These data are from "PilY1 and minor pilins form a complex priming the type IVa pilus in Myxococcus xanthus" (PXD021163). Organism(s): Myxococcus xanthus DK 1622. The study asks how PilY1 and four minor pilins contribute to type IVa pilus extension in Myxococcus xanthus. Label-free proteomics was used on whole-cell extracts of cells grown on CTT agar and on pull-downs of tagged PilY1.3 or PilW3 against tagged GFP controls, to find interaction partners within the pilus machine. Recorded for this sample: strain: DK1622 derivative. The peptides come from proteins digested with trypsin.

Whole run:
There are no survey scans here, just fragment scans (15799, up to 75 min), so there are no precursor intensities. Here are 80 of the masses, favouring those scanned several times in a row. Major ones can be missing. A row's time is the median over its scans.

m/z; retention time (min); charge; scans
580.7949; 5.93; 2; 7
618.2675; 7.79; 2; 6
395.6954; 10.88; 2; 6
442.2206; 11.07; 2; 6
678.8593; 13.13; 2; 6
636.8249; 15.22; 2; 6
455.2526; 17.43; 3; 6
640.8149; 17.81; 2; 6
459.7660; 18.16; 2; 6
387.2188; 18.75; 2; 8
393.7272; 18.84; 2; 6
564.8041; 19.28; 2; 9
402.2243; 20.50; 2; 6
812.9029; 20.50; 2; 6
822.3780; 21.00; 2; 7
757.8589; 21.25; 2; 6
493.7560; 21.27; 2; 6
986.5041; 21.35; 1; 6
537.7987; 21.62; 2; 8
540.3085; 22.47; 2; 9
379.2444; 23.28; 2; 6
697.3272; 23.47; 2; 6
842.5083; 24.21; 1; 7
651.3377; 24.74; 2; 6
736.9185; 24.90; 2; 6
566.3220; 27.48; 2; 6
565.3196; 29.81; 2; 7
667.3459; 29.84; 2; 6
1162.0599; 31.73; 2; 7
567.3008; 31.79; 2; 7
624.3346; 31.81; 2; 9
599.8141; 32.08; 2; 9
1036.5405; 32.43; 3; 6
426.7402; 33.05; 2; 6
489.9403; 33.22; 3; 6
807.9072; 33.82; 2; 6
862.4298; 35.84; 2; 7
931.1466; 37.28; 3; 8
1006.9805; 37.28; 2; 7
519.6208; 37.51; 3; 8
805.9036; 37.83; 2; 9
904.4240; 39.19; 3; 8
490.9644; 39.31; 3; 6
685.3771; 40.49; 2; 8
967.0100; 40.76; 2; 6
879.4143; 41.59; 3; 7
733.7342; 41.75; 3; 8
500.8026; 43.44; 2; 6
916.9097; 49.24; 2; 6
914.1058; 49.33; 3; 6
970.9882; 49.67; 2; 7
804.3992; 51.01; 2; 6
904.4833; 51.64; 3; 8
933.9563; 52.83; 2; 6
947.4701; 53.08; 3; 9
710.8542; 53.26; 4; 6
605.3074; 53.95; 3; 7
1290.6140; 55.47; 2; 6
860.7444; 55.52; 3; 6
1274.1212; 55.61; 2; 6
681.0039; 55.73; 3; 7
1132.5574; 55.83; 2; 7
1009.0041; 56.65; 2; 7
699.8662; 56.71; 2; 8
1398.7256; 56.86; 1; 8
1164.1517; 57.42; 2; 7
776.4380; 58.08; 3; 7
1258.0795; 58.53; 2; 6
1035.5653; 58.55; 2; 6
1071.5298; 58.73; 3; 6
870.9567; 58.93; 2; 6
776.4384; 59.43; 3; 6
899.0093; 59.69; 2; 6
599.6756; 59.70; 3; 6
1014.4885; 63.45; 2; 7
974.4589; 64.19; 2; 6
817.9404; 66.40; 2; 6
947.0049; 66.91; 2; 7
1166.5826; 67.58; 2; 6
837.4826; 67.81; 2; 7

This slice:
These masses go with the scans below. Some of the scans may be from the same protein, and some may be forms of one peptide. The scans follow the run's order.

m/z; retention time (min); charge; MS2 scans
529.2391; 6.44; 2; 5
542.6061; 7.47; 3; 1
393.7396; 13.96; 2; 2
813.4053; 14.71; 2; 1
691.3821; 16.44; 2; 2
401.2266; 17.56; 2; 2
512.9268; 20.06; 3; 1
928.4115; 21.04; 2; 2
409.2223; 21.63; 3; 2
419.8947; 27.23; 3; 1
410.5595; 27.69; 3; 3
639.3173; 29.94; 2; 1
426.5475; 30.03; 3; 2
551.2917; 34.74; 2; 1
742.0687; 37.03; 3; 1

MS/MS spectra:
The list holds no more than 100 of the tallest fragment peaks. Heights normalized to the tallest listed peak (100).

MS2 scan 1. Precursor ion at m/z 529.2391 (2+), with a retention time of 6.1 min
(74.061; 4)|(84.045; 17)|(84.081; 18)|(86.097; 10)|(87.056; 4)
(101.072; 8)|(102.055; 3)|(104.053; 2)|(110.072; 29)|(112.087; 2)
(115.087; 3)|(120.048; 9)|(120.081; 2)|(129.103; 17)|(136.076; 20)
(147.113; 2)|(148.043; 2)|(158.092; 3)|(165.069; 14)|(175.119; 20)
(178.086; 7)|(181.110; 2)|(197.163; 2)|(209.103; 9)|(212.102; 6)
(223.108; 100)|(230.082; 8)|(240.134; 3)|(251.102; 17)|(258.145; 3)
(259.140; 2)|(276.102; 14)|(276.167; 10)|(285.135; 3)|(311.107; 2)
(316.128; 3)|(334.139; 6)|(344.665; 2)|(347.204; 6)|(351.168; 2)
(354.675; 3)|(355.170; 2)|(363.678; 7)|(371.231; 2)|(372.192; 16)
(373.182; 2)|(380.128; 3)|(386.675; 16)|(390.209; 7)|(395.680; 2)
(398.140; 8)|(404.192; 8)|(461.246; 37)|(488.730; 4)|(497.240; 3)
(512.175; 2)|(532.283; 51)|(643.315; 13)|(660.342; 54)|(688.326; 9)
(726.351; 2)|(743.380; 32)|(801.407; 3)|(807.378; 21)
Fragment assignments: y1 = 175.12; y2 = 276.17; y3 = 390.21; y4 = 461.25; y5 = 532.28; y6 = 660.34; y7 = 807.38; y7 2+ = 404.19; b2 = 251.10; b3 = 398.14; y1-NH3 = 158.09; y2-NH3 = 259.14; y3-NH3 = 373.18; y6-NH3 = 643.32; y7-CH4SO = 743.38; y7-CH4SO 2+ = 372.19; y7-NH3 2+ = 395.68; b3-CH4SO = 334.14; b3-H2O = 380.13; a2 = 223.11; parent-CH4SO 2+ = 497.24; internal M[Oxidation]Q = 276.10; internal YM[Oxidation] = 311.11; imm T = 74.06; imm Q-NH3 = 84.05; imm N = 87.06; imm Q = 101.07; imm M = 104.05; imm R-NH3 = 112.09; imm Y = 136.08
Potential peptides:
* SYM[Oxidation]QAANTR: 99%

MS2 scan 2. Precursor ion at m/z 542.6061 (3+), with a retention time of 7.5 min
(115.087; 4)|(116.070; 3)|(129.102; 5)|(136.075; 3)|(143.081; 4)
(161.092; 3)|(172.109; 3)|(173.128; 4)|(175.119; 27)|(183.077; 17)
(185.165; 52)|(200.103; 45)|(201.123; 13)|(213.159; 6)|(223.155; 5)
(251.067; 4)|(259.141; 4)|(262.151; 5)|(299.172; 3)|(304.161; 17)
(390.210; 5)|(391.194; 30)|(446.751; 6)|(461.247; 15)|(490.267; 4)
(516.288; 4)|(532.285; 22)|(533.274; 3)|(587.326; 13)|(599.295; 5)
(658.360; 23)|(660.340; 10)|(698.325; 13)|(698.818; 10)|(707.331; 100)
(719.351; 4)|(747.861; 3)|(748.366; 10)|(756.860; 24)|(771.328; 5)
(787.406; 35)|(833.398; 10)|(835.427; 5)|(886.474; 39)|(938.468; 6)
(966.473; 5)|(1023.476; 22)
Compared with scan 1, this peptide measures about 568.33 Da heavier. Shared peaks include scan 1's y1, y3, y4, y5 and y6. Moved by the same mass: that scan's b3 to 966.47 (b8 here).
Fragment assignments: y1 = 175.12; y3 = 390.21; y4 = 461.25; y5 = 532.29; y6 = 660.34; y10 2+ = 599.30; y12 2+ = 707.33; y13 2+ = 756.86; b2 = 213.16; b7 = 835.43; b8 = 966.47; y2-NH3 = 259.14; y9-H2O = 1023.48; y12-H2O 2+ = 698.33; y12-NH3 2+ = 698.82; y13-H2O 2+ = 747.86; a2 = 185.17; internal AA-CO = 115.09; internal AA = 143.08; internal QA-CO = 172.11; internal QA = 200.10; imm Y = 136.08
Potential peptides:
* IVSERSYMQAANTR: 99%

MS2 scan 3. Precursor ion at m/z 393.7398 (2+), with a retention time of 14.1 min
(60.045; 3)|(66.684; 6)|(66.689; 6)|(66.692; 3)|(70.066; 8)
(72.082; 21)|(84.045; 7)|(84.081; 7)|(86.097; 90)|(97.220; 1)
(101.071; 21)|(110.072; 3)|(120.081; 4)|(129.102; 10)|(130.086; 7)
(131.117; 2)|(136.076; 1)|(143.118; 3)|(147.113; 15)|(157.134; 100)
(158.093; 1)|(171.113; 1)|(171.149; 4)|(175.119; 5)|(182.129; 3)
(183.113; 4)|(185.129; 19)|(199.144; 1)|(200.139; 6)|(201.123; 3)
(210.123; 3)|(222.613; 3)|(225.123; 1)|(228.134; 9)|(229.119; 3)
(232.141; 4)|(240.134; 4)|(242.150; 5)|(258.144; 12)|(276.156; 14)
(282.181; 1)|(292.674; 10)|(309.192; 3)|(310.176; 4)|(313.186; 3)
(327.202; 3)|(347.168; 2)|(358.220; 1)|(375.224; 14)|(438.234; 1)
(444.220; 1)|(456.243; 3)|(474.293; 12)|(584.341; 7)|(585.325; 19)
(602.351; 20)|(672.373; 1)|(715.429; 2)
Fragment assignments: y1 = 147.11; y2 = 276.16; y3 = 375.22; y4 = 474.29; y5 = 602.35; y6 = 715.43; y6 2+ = 358.22; b2 = 185.13; b3 = 313.19; y1-H2O = 129.10; y1-NH3 = 130.09; y2-H2O = 258.14; y5-H2O = 584.34; y5-NH3 = 585.33; y5-H2O 2+ = 292.67; a2 = 157.13; internal VV-CO = 171.15; internal VV = 199.14; internal QV-CO = 200.14; internal VE-CO = 201.12; internal QV = 228.13; internal VE = 229.12; internal LQ = 242.15; internal QVV = 327.20; internal QVVE = 456.24; imm V = 72.08; imm E-H2O = 84.05; imm K-NH3 = 84.08; imm L/I = 86.10; imm Q = 101.07
Potential peptides:
* ALQVVEK: 99%

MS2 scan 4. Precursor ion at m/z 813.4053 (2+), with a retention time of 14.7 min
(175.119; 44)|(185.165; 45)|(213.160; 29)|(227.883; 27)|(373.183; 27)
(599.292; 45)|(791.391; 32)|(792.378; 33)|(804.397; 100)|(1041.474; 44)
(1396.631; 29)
Same neutral mass as scan 2, at another charge, but 7 min later. Shared peaks include that scan's b2, y1 and y10 2+.
Fragment assignments: y1 = 175.12; y9 = 1041.47; y10 2+ = 599.29; b2 = 213.16; y3-NH3 = 373.18; y12-NH3 = 1396.63; a2 = 185.17; parent-H2O 2+ = 804.40
Potential peptides:
* IVSERSYMQAANTR: 90%

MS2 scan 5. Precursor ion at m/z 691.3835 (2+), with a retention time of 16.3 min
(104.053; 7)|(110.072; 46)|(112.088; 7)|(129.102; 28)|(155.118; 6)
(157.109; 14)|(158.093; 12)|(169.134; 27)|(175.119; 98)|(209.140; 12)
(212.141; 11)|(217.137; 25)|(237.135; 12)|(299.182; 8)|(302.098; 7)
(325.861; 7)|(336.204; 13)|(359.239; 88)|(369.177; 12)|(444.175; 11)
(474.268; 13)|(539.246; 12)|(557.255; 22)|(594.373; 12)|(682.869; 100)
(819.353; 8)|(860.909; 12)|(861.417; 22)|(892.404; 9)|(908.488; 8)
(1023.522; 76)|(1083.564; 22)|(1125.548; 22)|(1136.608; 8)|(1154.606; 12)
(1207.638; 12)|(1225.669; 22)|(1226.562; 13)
Fragment assignments: y1 = 175.12; y3 = 359.24; y4 = 474.27; y10 = 1083.56; y11 = 1154.61; y12 = 1225.67; b3 = 299.18; b6 = 594.37; b9 = 908.49; b10 = 1023.52; b11 = 1136.61; b12 = 1207.64; y1-H2O = 157.11; y1-NH3 = 158.09; parent-NH3 2+ = 682.87; internal GED = 302.10; imm R-NH3 = 112.09
Potential peptides:
* RAAPVVQGEDLAR: 99%

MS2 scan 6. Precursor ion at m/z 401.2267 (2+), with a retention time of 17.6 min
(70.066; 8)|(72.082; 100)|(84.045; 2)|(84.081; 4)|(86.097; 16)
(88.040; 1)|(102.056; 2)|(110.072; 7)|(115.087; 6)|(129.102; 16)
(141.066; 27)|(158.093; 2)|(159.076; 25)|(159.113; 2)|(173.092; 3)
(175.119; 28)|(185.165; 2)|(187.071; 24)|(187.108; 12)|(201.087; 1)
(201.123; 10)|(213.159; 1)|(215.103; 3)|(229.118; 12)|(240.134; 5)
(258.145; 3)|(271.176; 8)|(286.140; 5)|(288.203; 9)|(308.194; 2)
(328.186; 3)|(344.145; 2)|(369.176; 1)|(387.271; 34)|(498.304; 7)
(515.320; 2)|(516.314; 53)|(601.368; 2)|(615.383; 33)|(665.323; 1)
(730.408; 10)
Fragment assignments: y1 = 175.12; y2 = 288.20; y3 = 387.27; y4 = 516.31; y5 = 615.38; y5 2+ = 308.19; y6 = 730.41; b2 = 187.07; b3 = 286.14; y1-NH3 = 158.09; y2-NH3 = 271.18; y4-H2O = 498.30; a2 = 159.08; a3 = 258.15; internal VI-CO = 185.17; internal DV-CO = 187.11; internal VE-CO = 201.12; internal VI = 213.16; internal DV = 215.10; internal VE = 229.12; internal VEV = 328.19; internal DVE = 344.15; imm V = 72.08; imm E-H2O = 84.05; imm L/I = 86.10; imm D = 88.04; imm E = 102.06
Potential peptides:
* ADVEVIR: 99%

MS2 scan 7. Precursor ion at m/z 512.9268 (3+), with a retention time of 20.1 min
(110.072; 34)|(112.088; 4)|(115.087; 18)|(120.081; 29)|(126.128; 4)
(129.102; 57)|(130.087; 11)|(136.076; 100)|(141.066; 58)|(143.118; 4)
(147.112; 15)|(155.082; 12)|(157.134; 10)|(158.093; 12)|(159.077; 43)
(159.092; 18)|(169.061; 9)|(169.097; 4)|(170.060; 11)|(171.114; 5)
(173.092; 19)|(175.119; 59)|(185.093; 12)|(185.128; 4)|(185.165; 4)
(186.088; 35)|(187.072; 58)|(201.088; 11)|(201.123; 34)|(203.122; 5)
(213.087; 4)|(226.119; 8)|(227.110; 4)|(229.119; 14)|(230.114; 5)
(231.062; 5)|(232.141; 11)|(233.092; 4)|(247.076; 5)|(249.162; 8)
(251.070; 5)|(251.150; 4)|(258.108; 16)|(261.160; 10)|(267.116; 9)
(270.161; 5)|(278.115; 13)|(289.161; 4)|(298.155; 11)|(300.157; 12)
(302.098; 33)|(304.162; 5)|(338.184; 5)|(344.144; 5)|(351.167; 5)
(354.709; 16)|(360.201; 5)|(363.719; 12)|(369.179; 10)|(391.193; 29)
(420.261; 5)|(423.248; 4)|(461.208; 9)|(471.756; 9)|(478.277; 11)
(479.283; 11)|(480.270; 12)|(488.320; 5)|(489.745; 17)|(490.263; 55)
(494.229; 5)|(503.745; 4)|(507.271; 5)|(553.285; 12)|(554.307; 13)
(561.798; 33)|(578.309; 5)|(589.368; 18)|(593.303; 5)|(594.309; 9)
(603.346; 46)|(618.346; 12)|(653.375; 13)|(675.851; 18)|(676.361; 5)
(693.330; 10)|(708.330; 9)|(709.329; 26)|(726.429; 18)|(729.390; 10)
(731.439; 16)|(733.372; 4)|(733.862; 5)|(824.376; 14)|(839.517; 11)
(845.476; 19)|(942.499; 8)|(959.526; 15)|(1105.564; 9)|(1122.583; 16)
Fragment assignments: y1 = 175.12; y2 = 304.16; y3 = 391.19; y4 = 490.26; y5 = 603.35; y6 = 731.44; y7 = 845.48; y7 2+ = 423.25; y8 = 959.53; y8 2+ = 480.27; y9 = 1122.58; y9 2+ = 561.80; y10 2+ = 618.35; y11 2+ = 675.85; y12 2+ = 733.37; b2 = 187.07; b3 = 302.10; y1-NH3 = 158.09; y8-NH3 = 942.50; y8-NH3 2+ = 471.76; y9-NH3 = 1105.56; y9-NH3 2+ = 553.29; b2-H2O = 169.06; a2 = 159.08; internal DI-CO = 201.12; internal DI = 229.12; internal DD = 231.06; internal YN = 278.12; internal DDI = 344.14; imm R-NH3 = 112.09; imm Y = 136.08
Potential peptides:
* ADDIYNNKIVSER: 99%

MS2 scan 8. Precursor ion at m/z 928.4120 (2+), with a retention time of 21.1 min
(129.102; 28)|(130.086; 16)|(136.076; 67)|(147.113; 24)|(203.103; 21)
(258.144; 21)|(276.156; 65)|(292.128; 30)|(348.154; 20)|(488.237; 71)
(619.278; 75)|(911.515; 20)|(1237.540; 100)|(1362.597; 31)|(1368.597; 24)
Fragment assignments: y1 = 147.11; y2 = 276.16; y4 = 488.24; y5 = 619.28; y11 = 1362.60; b2 = 203.10; b10 = 1237.54; b11 = 1368.60; y1-H2O = 129.10; y1-NH3 = 130.09; y2-H2O = 258.14; b3-H2O = 348.15; internal YQ = 292.13; imm Y = 136.08
Potential peptides:
* TTYQPDRYPDMPDEK: 90%

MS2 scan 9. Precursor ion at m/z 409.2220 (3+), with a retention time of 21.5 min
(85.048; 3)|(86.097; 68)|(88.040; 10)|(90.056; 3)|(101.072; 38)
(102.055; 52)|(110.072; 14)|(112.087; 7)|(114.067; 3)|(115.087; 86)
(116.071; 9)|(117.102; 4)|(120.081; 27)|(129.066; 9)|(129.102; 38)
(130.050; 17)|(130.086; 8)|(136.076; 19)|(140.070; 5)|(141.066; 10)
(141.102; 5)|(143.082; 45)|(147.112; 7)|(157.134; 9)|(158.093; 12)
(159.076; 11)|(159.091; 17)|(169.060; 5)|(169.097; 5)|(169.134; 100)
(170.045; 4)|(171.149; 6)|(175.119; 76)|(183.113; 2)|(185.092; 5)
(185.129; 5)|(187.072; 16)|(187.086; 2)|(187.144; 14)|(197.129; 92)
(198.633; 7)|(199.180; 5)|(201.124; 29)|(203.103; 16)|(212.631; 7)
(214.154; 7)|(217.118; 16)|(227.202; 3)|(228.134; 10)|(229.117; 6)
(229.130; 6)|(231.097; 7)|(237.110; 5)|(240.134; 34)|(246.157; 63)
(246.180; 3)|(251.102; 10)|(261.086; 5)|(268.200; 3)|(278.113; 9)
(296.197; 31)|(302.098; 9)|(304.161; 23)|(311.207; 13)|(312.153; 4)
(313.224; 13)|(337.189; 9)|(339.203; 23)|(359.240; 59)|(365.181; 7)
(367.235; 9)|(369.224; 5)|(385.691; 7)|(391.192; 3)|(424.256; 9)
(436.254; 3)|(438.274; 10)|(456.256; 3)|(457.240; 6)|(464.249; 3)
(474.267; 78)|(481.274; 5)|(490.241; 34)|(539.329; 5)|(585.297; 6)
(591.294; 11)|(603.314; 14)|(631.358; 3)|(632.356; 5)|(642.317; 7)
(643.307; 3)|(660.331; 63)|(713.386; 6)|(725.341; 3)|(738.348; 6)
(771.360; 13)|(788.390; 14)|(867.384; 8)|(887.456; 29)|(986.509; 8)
Compared with scan 5, this peptide measures about 156.11 Da lighter. Shared peaks include that scan's y1, y3 and y4. Shifted by that mass: that scan's b6 to 438.27 (b5 here).
Fragment assignments: y1 = 175.12; y2 = 246.16; y3 = 359.24; y4 = 474.27; y5 = 603.31; y6 = 660.33; y7 = 788.39; y8 = 887.46; b2 = 143.08; b3 = 240.13; b4 = 339.20; b5 = 438.27; y1-NH3 = 158.09; y2-NH3 = 229.13; y4-H2O = 456.26; y4-NH3 = 457.24; y5-H2O = 585.30; y6-H2O = 642.32; y6-NH3 = 643.31; y7-NH3 = 771.36; y7-H2O 2+ = 385.69; a2 = 115.09; a4 = 311.21; internal AP-CO = 141.10; internal LA-CO = 157.13; internal GE-CO = 159.08; internal GE-H2O = 169.06; internal AP = 169.10; internal PV-CO = 169.13; internal LA = 185.13; internal GE = 187.07; internal PV = 197.13; internal DL-CO = 201.12; internal VQ = 228.13; internal DL = 229.12; internal PVV = 296.20; internal GED = 302.10; internal APVV = 367.24; internal PVVQ = 424.26; internal PVVQG = 481.27; imm L/I = 86.10; imm D = 88.04; imm Q = 101.07; imm E = 102.06; imm R-NH3 = 112.09
Potential peptides:
* AAPVVQGEDLAR: 99%

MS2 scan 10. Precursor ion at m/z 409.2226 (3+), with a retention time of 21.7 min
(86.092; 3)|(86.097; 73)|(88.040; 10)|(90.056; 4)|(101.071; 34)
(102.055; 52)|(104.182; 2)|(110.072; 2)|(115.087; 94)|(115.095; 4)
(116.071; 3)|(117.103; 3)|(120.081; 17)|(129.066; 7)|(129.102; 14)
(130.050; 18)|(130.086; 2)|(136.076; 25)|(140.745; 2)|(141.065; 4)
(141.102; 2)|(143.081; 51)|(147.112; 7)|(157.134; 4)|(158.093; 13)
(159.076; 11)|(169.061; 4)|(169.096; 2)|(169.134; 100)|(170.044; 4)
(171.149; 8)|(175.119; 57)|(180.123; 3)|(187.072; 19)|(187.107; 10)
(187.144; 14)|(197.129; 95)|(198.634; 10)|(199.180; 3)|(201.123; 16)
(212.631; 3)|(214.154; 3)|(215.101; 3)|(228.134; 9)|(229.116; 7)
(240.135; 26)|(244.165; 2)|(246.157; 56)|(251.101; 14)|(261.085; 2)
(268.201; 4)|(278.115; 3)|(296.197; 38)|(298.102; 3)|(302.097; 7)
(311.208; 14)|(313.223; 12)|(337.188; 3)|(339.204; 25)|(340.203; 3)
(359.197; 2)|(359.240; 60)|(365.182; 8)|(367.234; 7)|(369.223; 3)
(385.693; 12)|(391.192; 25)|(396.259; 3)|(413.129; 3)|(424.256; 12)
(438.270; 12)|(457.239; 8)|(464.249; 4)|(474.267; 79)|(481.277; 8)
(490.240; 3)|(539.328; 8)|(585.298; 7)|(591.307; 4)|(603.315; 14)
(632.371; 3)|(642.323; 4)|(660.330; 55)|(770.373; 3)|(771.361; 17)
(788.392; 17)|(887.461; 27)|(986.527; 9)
Same precursor as scan 9 and at about the same time. Shared peaks include that scan's y1, y2, y3, y4, y5, y6, y7 and y8.
Fragment assignments: y1 = 175.12; y2 = 246.16; y3 = 359.24; y3 2+ = 180.12; y4 = 474.27; y5 = 603.32; y6 = 660.33; y7 = 788.39; y8 = 887.46; y9 = 986.53; b2 = 143.08; b3 = 240.14; b4 = 339.20; b5 = 438.27; y1-NH3 = 158.09; y4-NH3 = 457.24; y5-H2O = 585.30; y6-H2O = 642.32; y7-H2O = 770.37; y7-NH3 = 771.36; y7-H2O 2+ = 385.69; a2 = 115.09; a4 = 311.21; internal AP-CO = 141.10; internal GE-CO = 159.08; internal GE-H2O = 169.06; internal AP = 169.10; internal PV-CO = 169.13; internal GE = 187.07; internal PV = 197.13; internal VQ = 228.13; internal PVV = 296.20; internal GED = 302.10; internal APVV = 367.23; internal PVVQ = 424.26; internal PVVQG = 481.28; imm L/I = 86.10; imm D = 88.04; imm Q = 101.07; imm E = 102.06
Potential peptides:
* AAPVVQGEDLAR: 99%

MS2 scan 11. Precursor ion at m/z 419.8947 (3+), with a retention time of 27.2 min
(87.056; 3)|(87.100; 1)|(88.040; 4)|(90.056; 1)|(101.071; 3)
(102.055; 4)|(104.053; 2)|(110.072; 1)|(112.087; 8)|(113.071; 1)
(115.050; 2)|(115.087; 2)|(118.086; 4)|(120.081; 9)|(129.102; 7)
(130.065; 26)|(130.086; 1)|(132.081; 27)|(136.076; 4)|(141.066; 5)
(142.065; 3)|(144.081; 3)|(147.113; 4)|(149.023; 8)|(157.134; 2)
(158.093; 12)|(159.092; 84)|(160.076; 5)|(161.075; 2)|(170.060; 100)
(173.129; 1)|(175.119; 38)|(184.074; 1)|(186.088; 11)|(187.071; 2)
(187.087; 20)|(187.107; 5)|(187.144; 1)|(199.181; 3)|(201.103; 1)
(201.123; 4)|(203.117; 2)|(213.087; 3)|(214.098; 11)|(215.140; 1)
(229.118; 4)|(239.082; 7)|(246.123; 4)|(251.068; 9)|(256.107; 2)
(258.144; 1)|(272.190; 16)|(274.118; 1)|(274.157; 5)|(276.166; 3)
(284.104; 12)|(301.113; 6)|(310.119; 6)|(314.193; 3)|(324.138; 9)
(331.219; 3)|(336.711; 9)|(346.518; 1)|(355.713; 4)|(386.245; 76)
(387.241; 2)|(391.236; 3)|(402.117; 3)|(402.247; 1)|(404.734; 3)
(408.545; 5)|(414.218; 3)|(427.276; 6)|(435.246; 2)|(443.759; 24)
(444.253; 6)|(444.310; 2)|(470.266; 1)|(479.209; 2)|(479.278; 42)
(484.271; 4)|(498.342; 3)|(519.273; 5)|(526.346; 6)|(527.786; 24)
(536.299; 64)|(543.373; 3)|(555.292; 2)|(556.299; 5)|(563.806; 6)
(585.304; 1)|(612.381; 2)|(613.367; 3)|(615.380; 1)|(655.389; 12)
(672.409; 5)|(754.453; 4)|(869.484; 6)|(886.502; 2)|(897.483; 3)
Fragment assignments: y1 = 175.12; y2 = 331.22; y4 = 543.37; y4 2+ = 272.19; y5 = 672.41; y5 2+ = 336.71; y6 2+ = 386.25; y7 = 886.50; y7 2+ = 443.76; y8 2+ = 479.28; y9 2+ = 536.30; y1-NH3 = 158.09; y2-NH3 = 314.19; y3-NH3 = 427.28; y4-NH3 = 526.35; y5-NH3 = 655.39; y6-NH3 = 754.45; y7-NH3 = 869.48; y7-NH3 2+ = 435.25; y9-NH3 2+ = 527.79; b2-NH3 = 284.10; parent-NH3 3+ = 414.22; internal NA = 186.09; internal AD = 187.07; internal VE-CO = 201.12; internal VE = 229.12; internal NAD = 301.11; imm N = 87.06; imm D = 88.04; imm E = 102.06; imm R-NH3 = 112.09; imm W = 159.09
Potential peptides:
* WNADVEVIRR: 99%

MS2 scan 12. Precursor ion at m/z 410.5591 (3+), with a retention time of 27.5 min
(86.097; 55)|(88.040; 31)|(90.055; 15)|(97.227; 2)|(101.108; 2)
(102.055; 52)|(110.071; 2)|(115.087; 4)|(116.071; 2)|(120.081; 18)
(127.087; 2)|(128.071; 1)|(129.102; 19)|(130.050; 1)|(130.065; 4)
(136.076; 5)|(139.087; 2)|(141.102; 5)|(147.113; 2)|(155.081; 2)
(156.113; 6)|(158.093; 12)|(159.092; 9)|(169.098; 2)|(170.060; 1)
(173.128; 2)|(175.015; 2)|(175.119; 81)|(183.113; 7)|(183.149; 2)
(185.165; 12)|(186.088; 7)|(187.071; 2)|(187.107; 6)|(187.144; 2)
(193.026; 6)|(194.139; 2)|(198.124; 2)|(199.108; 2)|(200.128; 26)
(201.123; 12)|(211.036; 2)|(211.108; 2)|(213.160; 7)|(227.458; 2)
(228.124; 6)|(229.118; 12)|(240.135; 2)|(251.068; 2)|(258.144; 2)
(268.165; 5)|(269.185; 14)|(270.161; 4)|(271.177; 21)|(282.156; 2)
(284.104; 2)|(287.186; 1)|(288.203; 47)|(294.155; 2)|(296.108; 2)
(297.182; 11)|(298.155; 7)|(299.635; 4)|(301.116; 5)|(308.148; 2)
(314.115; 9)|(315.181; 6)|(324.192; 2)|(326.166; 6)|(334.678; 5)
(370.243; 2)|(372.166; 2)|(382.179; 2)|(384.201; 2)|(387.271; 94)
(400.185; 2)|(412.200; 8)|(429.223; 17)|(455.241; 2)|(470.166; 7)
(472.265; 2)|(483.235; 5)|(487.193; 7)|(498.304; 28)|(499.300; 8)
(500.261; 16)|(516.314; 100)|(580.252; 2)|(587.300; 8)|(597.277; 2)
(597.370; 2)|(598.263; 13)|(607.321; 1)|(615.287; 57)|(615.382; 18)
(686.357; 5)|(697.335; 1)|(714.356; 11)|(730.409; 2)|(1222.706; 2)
Relative to scan 6, the neutral mass is about 428.22 Da heavier. Recurring here: scan 6's y1, y2, y3, y4, y5 and y6. Moved by the same mass: that scan's b2 to 615.29 (b5 here), b3 to 714.36 (b6 here).
Fragment assignments: y1 = 175.12; y2 = 288.20; y3 = 387.27; y3 2+ = 194.14; y4 = 516.31; y5 = 615.38; y6 = 730.41; b2 = 315.18; b2 2+ = 158.09; b3 = 429.22; b4 = 500.26; b5 = 615.29; b5 2+ = 308.15; b6 = 714.36; y2-NH3 = 271.18; y3-NH3 = 370.24; y4-H2O = 498.30; y5-H2O = 597.37; b2-NH3 = 298.16; b3-NH3 = 412.20; b4-NH3 = 483.24; b5-H2O = 597.28; b5-NH3 = 598.26; b5-NH3 2+ = 299.64; b6-NH3 = 697.34; a1 = 101.11; a2 = 287.19; a4 = 472.27; a6 = 686.36; internal VI-CO = 185.17; internal NA = 186.09; internal AD = 187.07; internal VE-CO = 201.12; internal VE-H2O = 211.11; internal VI = 213.16; internal VE = 229.12; internal NAD = 301.12; internal WNA = 372.17; internal NADV = 400.19; internal WNAD = 487.19; imm L/I = 86.10; imm D = 88.04; imm E = 102.06; imm W = 159.09
Potential peptides:
* KWNADVEVIR: 99%

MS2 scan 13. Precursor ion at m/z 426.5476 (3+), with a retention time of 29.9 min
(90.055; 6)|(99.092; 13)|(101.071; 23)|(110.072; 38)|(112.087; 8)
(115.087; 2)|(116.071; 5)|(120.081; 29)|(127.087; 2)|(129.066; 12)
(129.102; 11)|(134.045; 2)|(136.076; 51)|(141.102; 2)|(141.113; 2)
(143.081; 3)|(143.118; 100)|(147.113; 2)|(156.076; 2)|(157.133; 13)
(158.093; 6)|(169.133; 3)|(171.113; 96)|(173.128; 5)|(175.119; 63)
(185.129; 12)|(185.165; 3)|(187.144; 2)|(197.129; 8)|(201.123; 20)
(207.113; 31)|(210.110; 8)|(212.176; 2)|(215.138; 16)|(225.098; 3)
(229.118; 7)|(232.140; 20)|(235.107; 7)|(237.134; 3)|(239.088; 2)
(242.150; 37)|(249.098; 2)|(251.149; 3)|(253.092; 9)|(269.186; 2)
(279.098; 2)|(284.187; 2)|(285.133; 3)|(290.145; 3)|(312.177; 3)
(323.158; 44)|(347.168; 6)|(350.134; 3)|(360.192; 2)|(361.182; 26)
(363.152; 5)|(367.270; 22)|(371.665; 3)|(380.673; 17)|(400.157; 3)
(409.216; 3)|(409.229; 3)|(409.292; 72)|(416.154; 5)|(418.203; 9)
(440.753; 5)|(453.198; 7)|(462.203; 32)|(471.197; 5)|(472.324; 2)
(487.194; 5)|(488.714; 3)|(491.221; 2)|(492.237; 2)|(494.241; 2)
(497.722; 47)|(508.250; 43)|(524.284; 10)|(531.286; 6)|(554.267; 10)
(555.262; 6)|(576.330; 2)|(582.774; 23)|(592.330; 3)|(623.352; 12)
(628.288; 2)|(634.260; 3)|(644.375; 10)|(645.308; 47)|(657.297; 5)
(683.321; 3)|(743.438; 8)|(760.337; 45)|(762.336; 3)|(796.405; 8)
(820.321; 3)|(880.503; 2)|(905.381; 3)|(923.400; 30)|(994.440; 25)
Fragment assignments: y1 = 175.12; y2 = 290.15; y3 = 361.18; y4 = 508.25; y5 = 645.31; y5 2+ = 323.16; y6 = 760.34; y6 2+ = 380.67; y7 = 923.40; y7 2+ = 462.20; y8 = 994.44; y8 2+ = 497.72; y9 2+ = 554.27; y10 2+ = 582.77; b2 = 171.11; y1-NH3 = 158.09; y4-NH3 = 491.22; y5-NH3 = 628.29; y6-H2O 2+ = 371.67; y7-H2O = 905.38; y7-H2O 2+ = 453.20; y8-H2O 2+ = 488.71; a2 = 143.12; internal LA-CO = 157.13; internal LA = 185.13; internal AY-CO = 207.11; internal DH-CO = 225.10; internal AY = 235.11; internal GLA = 242.15; internal DH = 253.09; internal YD = 279.10; internal HF = 285.13; internal AYD = 350.13; internal YDH = 416.15; internal DHFA = 471.20; internal AYDH = 487.19; imm H = 110.07; imm R-NH3 = 112.09; imm F = 120.08; imm Y = 136.08
Potential peptides:
* IGLAYDHFADR: 99%
Probable second peptide in the scan: GASAIHVILADGR (3+), giving b2 = 129.07; y2 = 232.14; y3 = 347.17; y4 = 418.20; y5 = 531.29; y6 = 644.38; y7 = 743.44; y8 = 880.50

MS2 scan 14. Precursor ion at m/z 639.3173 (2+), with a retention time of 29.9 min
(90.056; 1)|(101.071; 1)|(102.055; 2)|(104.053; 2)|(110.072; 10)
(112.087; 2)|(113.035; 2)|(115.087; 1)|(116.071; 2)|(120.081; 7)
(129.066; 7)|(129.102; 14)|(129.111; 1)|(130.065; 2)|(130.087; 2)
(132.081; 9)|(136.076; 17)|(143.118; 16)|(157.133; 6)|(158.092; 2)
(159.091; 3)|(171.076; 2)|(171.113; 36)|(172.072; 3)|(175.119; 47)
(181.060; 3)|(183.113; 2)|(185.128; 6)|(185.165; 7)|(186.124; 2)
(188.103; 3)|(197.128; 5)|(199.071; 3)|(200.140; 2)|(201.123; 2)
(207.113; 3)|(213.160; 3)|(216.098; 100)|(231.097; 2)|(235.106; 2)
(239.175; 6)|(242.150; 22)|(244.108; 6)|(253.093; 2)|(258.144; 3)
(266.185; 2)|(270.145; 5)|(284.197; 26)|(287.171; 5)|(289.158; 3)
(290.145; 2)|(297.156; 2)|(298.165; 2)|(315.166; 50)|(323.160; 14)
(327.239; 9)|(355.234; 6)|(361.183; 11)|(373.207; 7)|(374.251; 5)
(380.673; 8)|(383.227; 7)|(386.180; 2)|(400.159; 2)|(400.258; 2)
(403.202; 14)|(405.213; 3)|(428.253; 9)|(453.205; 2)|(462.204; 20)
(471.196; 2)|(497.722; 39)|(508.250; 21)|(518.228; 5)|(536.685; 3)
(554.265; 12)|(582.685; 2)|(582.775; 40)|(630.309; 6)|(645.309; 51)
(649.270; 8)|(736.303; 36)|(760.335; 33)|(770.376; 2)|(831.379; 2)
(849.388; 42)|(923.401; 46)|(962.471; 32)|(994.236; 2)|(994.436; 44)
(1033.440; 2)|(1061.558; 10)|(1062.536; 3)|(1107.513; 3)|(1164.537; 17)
The same neutral mass as scan 13, in a different charge state and at about the same time. Recurring here: scan 13's y6, y6 2+, y7, y7 2+, y8, y8 2+, y9 2+ and y10 2+.
Fragment assignments: y1 = 175.12; y2 = 290.15; y3 = 361.18; y4 = 508.25; y5 = 645.31; y5 2+ = 323.16; y6 = 760.34; y6 2+ = 380.67; y7 = 923.40; y7 2+ = 462.20; y8 = 994.44; y8 2+ = 497.72; y9 = 1107.51; y9 2+ = 554.27; y10 = 1164.54; y10 2+ = 582.78; b2 = 171.11; b3 = 284.20; b4 = 355.23; b7 = 770.38; y1-NH3 = 158.09; b3-H2O = 266.19; a2 = 143.12; a4 = 327.24; parent-H2O 2+ = 630.31; internal LA-CO = 157.13; internal LA = 185.13; internal AY-CO = 207.11; internal AY = 235.11; internal GLA = 242.15; internal DH = 253.09; internal DHF = 400.16; internal GLAY = 405.21; internal DHFA = 471.20; imm H = 110.07; imm R-NH3 = 112.09; imm F = 120.08; imm Y = 136.08
Potential peptides:
* IGLAYDHFADR: 99%

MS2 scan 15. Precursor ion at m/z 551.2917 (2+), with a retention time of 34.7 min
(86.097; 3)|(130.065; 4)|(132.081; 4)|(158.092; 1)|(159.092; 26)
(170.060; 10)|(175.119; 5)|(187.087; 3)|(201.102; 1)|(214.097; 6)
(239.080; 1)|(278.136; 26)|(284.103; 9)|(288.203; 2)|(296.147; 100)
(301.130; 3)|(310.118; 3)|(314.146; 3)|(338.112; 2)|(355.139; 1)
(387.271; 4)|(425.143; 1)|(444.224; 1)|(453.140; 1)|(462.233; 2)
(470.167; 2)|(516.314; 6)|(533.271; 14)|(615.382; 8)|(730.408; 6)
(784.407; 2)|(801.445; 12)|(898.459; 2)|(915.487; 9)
Compared with scan 12, the neutral mass is about 128.09 Da lighter. Recurring here: that scan's y1, y2, y3, y4, y5 and y6. Shifted by that mass: that scan's b3 to 301.13 (b2 here).
Fragment assignments: y1 = 175.12; y2 = 288.20; y3 = 387.27; y4 = 516.31; y5 = 615.38; y6 = 730.41; y7 = 801.45; y8 = 915.49; b2 = 301.13; y1-NH3 = 158.09; y8-NH3 = 898.46; b2-NH3 = 284.10; b3-NH3 = 355.14; b4-NH3 = 470.17; imm L/I = 86.10; imm W = 159.09
Potential peptides:
* WNADVEVIR: 90%

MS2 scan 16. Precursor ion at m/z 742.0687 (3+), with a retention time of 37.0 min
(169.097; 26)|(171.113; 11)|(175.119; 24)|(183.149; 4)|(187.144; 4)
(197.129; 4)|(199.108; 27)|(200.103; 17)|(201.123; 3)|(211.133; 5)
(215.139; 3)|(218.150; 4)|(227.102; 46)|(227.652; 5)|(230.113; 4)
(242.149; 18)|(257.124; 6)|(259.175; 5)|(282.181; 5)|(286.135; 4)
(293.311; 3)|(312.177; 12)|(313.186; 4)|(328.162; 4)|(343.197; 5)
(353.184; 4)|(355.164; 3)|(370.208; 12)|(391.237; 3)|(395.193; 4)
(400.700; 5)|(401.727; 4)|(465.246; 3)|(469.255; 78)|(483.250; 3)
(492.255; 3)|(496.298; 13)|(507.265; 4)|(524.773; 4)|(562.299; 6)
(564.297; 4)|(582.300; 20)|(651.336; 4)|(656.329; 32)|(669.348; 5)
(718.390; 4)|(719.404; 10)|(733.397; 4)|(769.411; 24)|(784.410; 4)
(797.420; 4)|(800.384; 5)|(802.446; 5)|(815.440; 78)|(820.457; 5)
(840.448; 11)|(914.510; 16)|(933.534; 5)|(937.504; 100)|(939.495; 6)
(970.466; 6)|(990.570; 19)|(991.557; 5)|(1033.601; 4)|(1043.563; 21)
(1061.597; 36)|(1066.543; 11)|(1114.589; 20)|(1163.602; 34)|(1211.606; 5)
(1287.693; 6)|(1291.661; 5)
Fragment assignments: y1 = 175.12; y2 = 312.18; y4 = 496.30; y5 = 656.33; y6 = 769.41; y7 = 840.45; y8 = 937.50; y8 2+ = 469.26; y9 = 1066.54; y10 = 1163.60; y10 2+ = 582.30; y12 = 1291.66; b3 = 391.24; b6 = 719.40; b7 = 820.46; b8 = 933.53; b9 = 990.57; b10 = 1061.60; b12 = 1287.69; y9-H2O 2+ = 524.77; b7-H2O = 802.45; b7-H2O 2+ = 401.73; a10 = 1033.60; internal AP = 169.10; internal LG = 171.11; internal TL-CO = 187.14; internal TL-H2O = 197.13; internal PE-CO = 199.11; internal TV = 201.12; internal TL = 215.14; internal PE = 227.10; internal QT = 230.11; internal LGA = 242.15; internal PAI = 282.18; internal TLGA = 343.20; internal APEP = 395.19
Potential peptides:
* KYVQTVTLGAPEPAIC[Carbamidomethyl]ALHR: 99%

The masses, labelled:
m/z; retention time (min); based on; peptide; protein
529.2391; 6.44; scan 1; SYM[Oxidation]QAANTR; SGNH/GDSL hydrolase family protein (Q1DG08)
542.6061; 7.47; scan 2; IVSERSYMQAANTR; SGNH/GDSL hydrolase family protein (Q1DG08)
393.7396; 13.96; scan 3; ALQVVEK; Tetratricopeptide repeat protein (Q1D2U5)
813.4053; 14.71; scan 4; IVSERSYMQAANTR; SGNH/GDSL hydrolase family protein (Q1DG08)
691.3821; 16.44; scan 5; RAAPVVQGEDLAR; SGNH/GDSL hydrolase family protein (Q1DG08)
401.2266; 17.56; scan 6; ADVEVIR; SGNH/GDSL hydrolase family protein (Q1DG08)
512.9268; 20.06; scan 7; ADDIYNNKIVSER; SGNH/GDSL hydrolase family protein (Q1DG08)
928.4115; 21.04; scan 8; TTYQPDRYPDMPDEK; Tetratricopeptide repeat protein (Q1D2U5)
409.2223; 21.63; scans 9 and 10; AAPVVQGEDLAR; SGNH/GDSL hydrolase family protein (Q1DG08)
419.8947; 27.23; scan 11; WNADVEVIRR; SGNH/GDSL hydrolase family protein (Q1DG08)
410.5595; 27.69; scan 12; KWNADVEVIR; SGNH/GDSL hydrolase family protein (Q1DG08)
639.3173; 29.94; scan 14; IGLAYDHFADR; Tetratricopeptide repeat protein (Q1D2U5)
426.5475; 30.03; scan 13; IGLAYDHFADR; Tetratricopeptide repeat protein (Q1D2U5)
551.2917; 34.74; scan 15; WNADVEVIR; SGNH/GDSL hydrolase family protein (Q1DG08)
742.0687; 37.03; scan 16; KYVQTVTLGAPEPAIC[Carbamidomethyl]ALHR; Tetratricopeptide repeat protein (Q1D2U5)

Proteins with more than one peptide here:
- Scans 1, 2, 4, 5, 6, 7, 9, 10, 11, 12 and 15: 9 peptides of SGNH/GDSL hydrolase family protein (MXAN_0133, Q1DG08). These scans cover residues 70-93 and 100-121 of its 350 residues.
- Scans 3, 8, 13, 14 and 16: 4 peptides of Tetratricopeptide repeat protein (MXAN_4870, Q1D2U5). These scans cover residues 1019-1056 and 1119-1133 of its 1218 residues.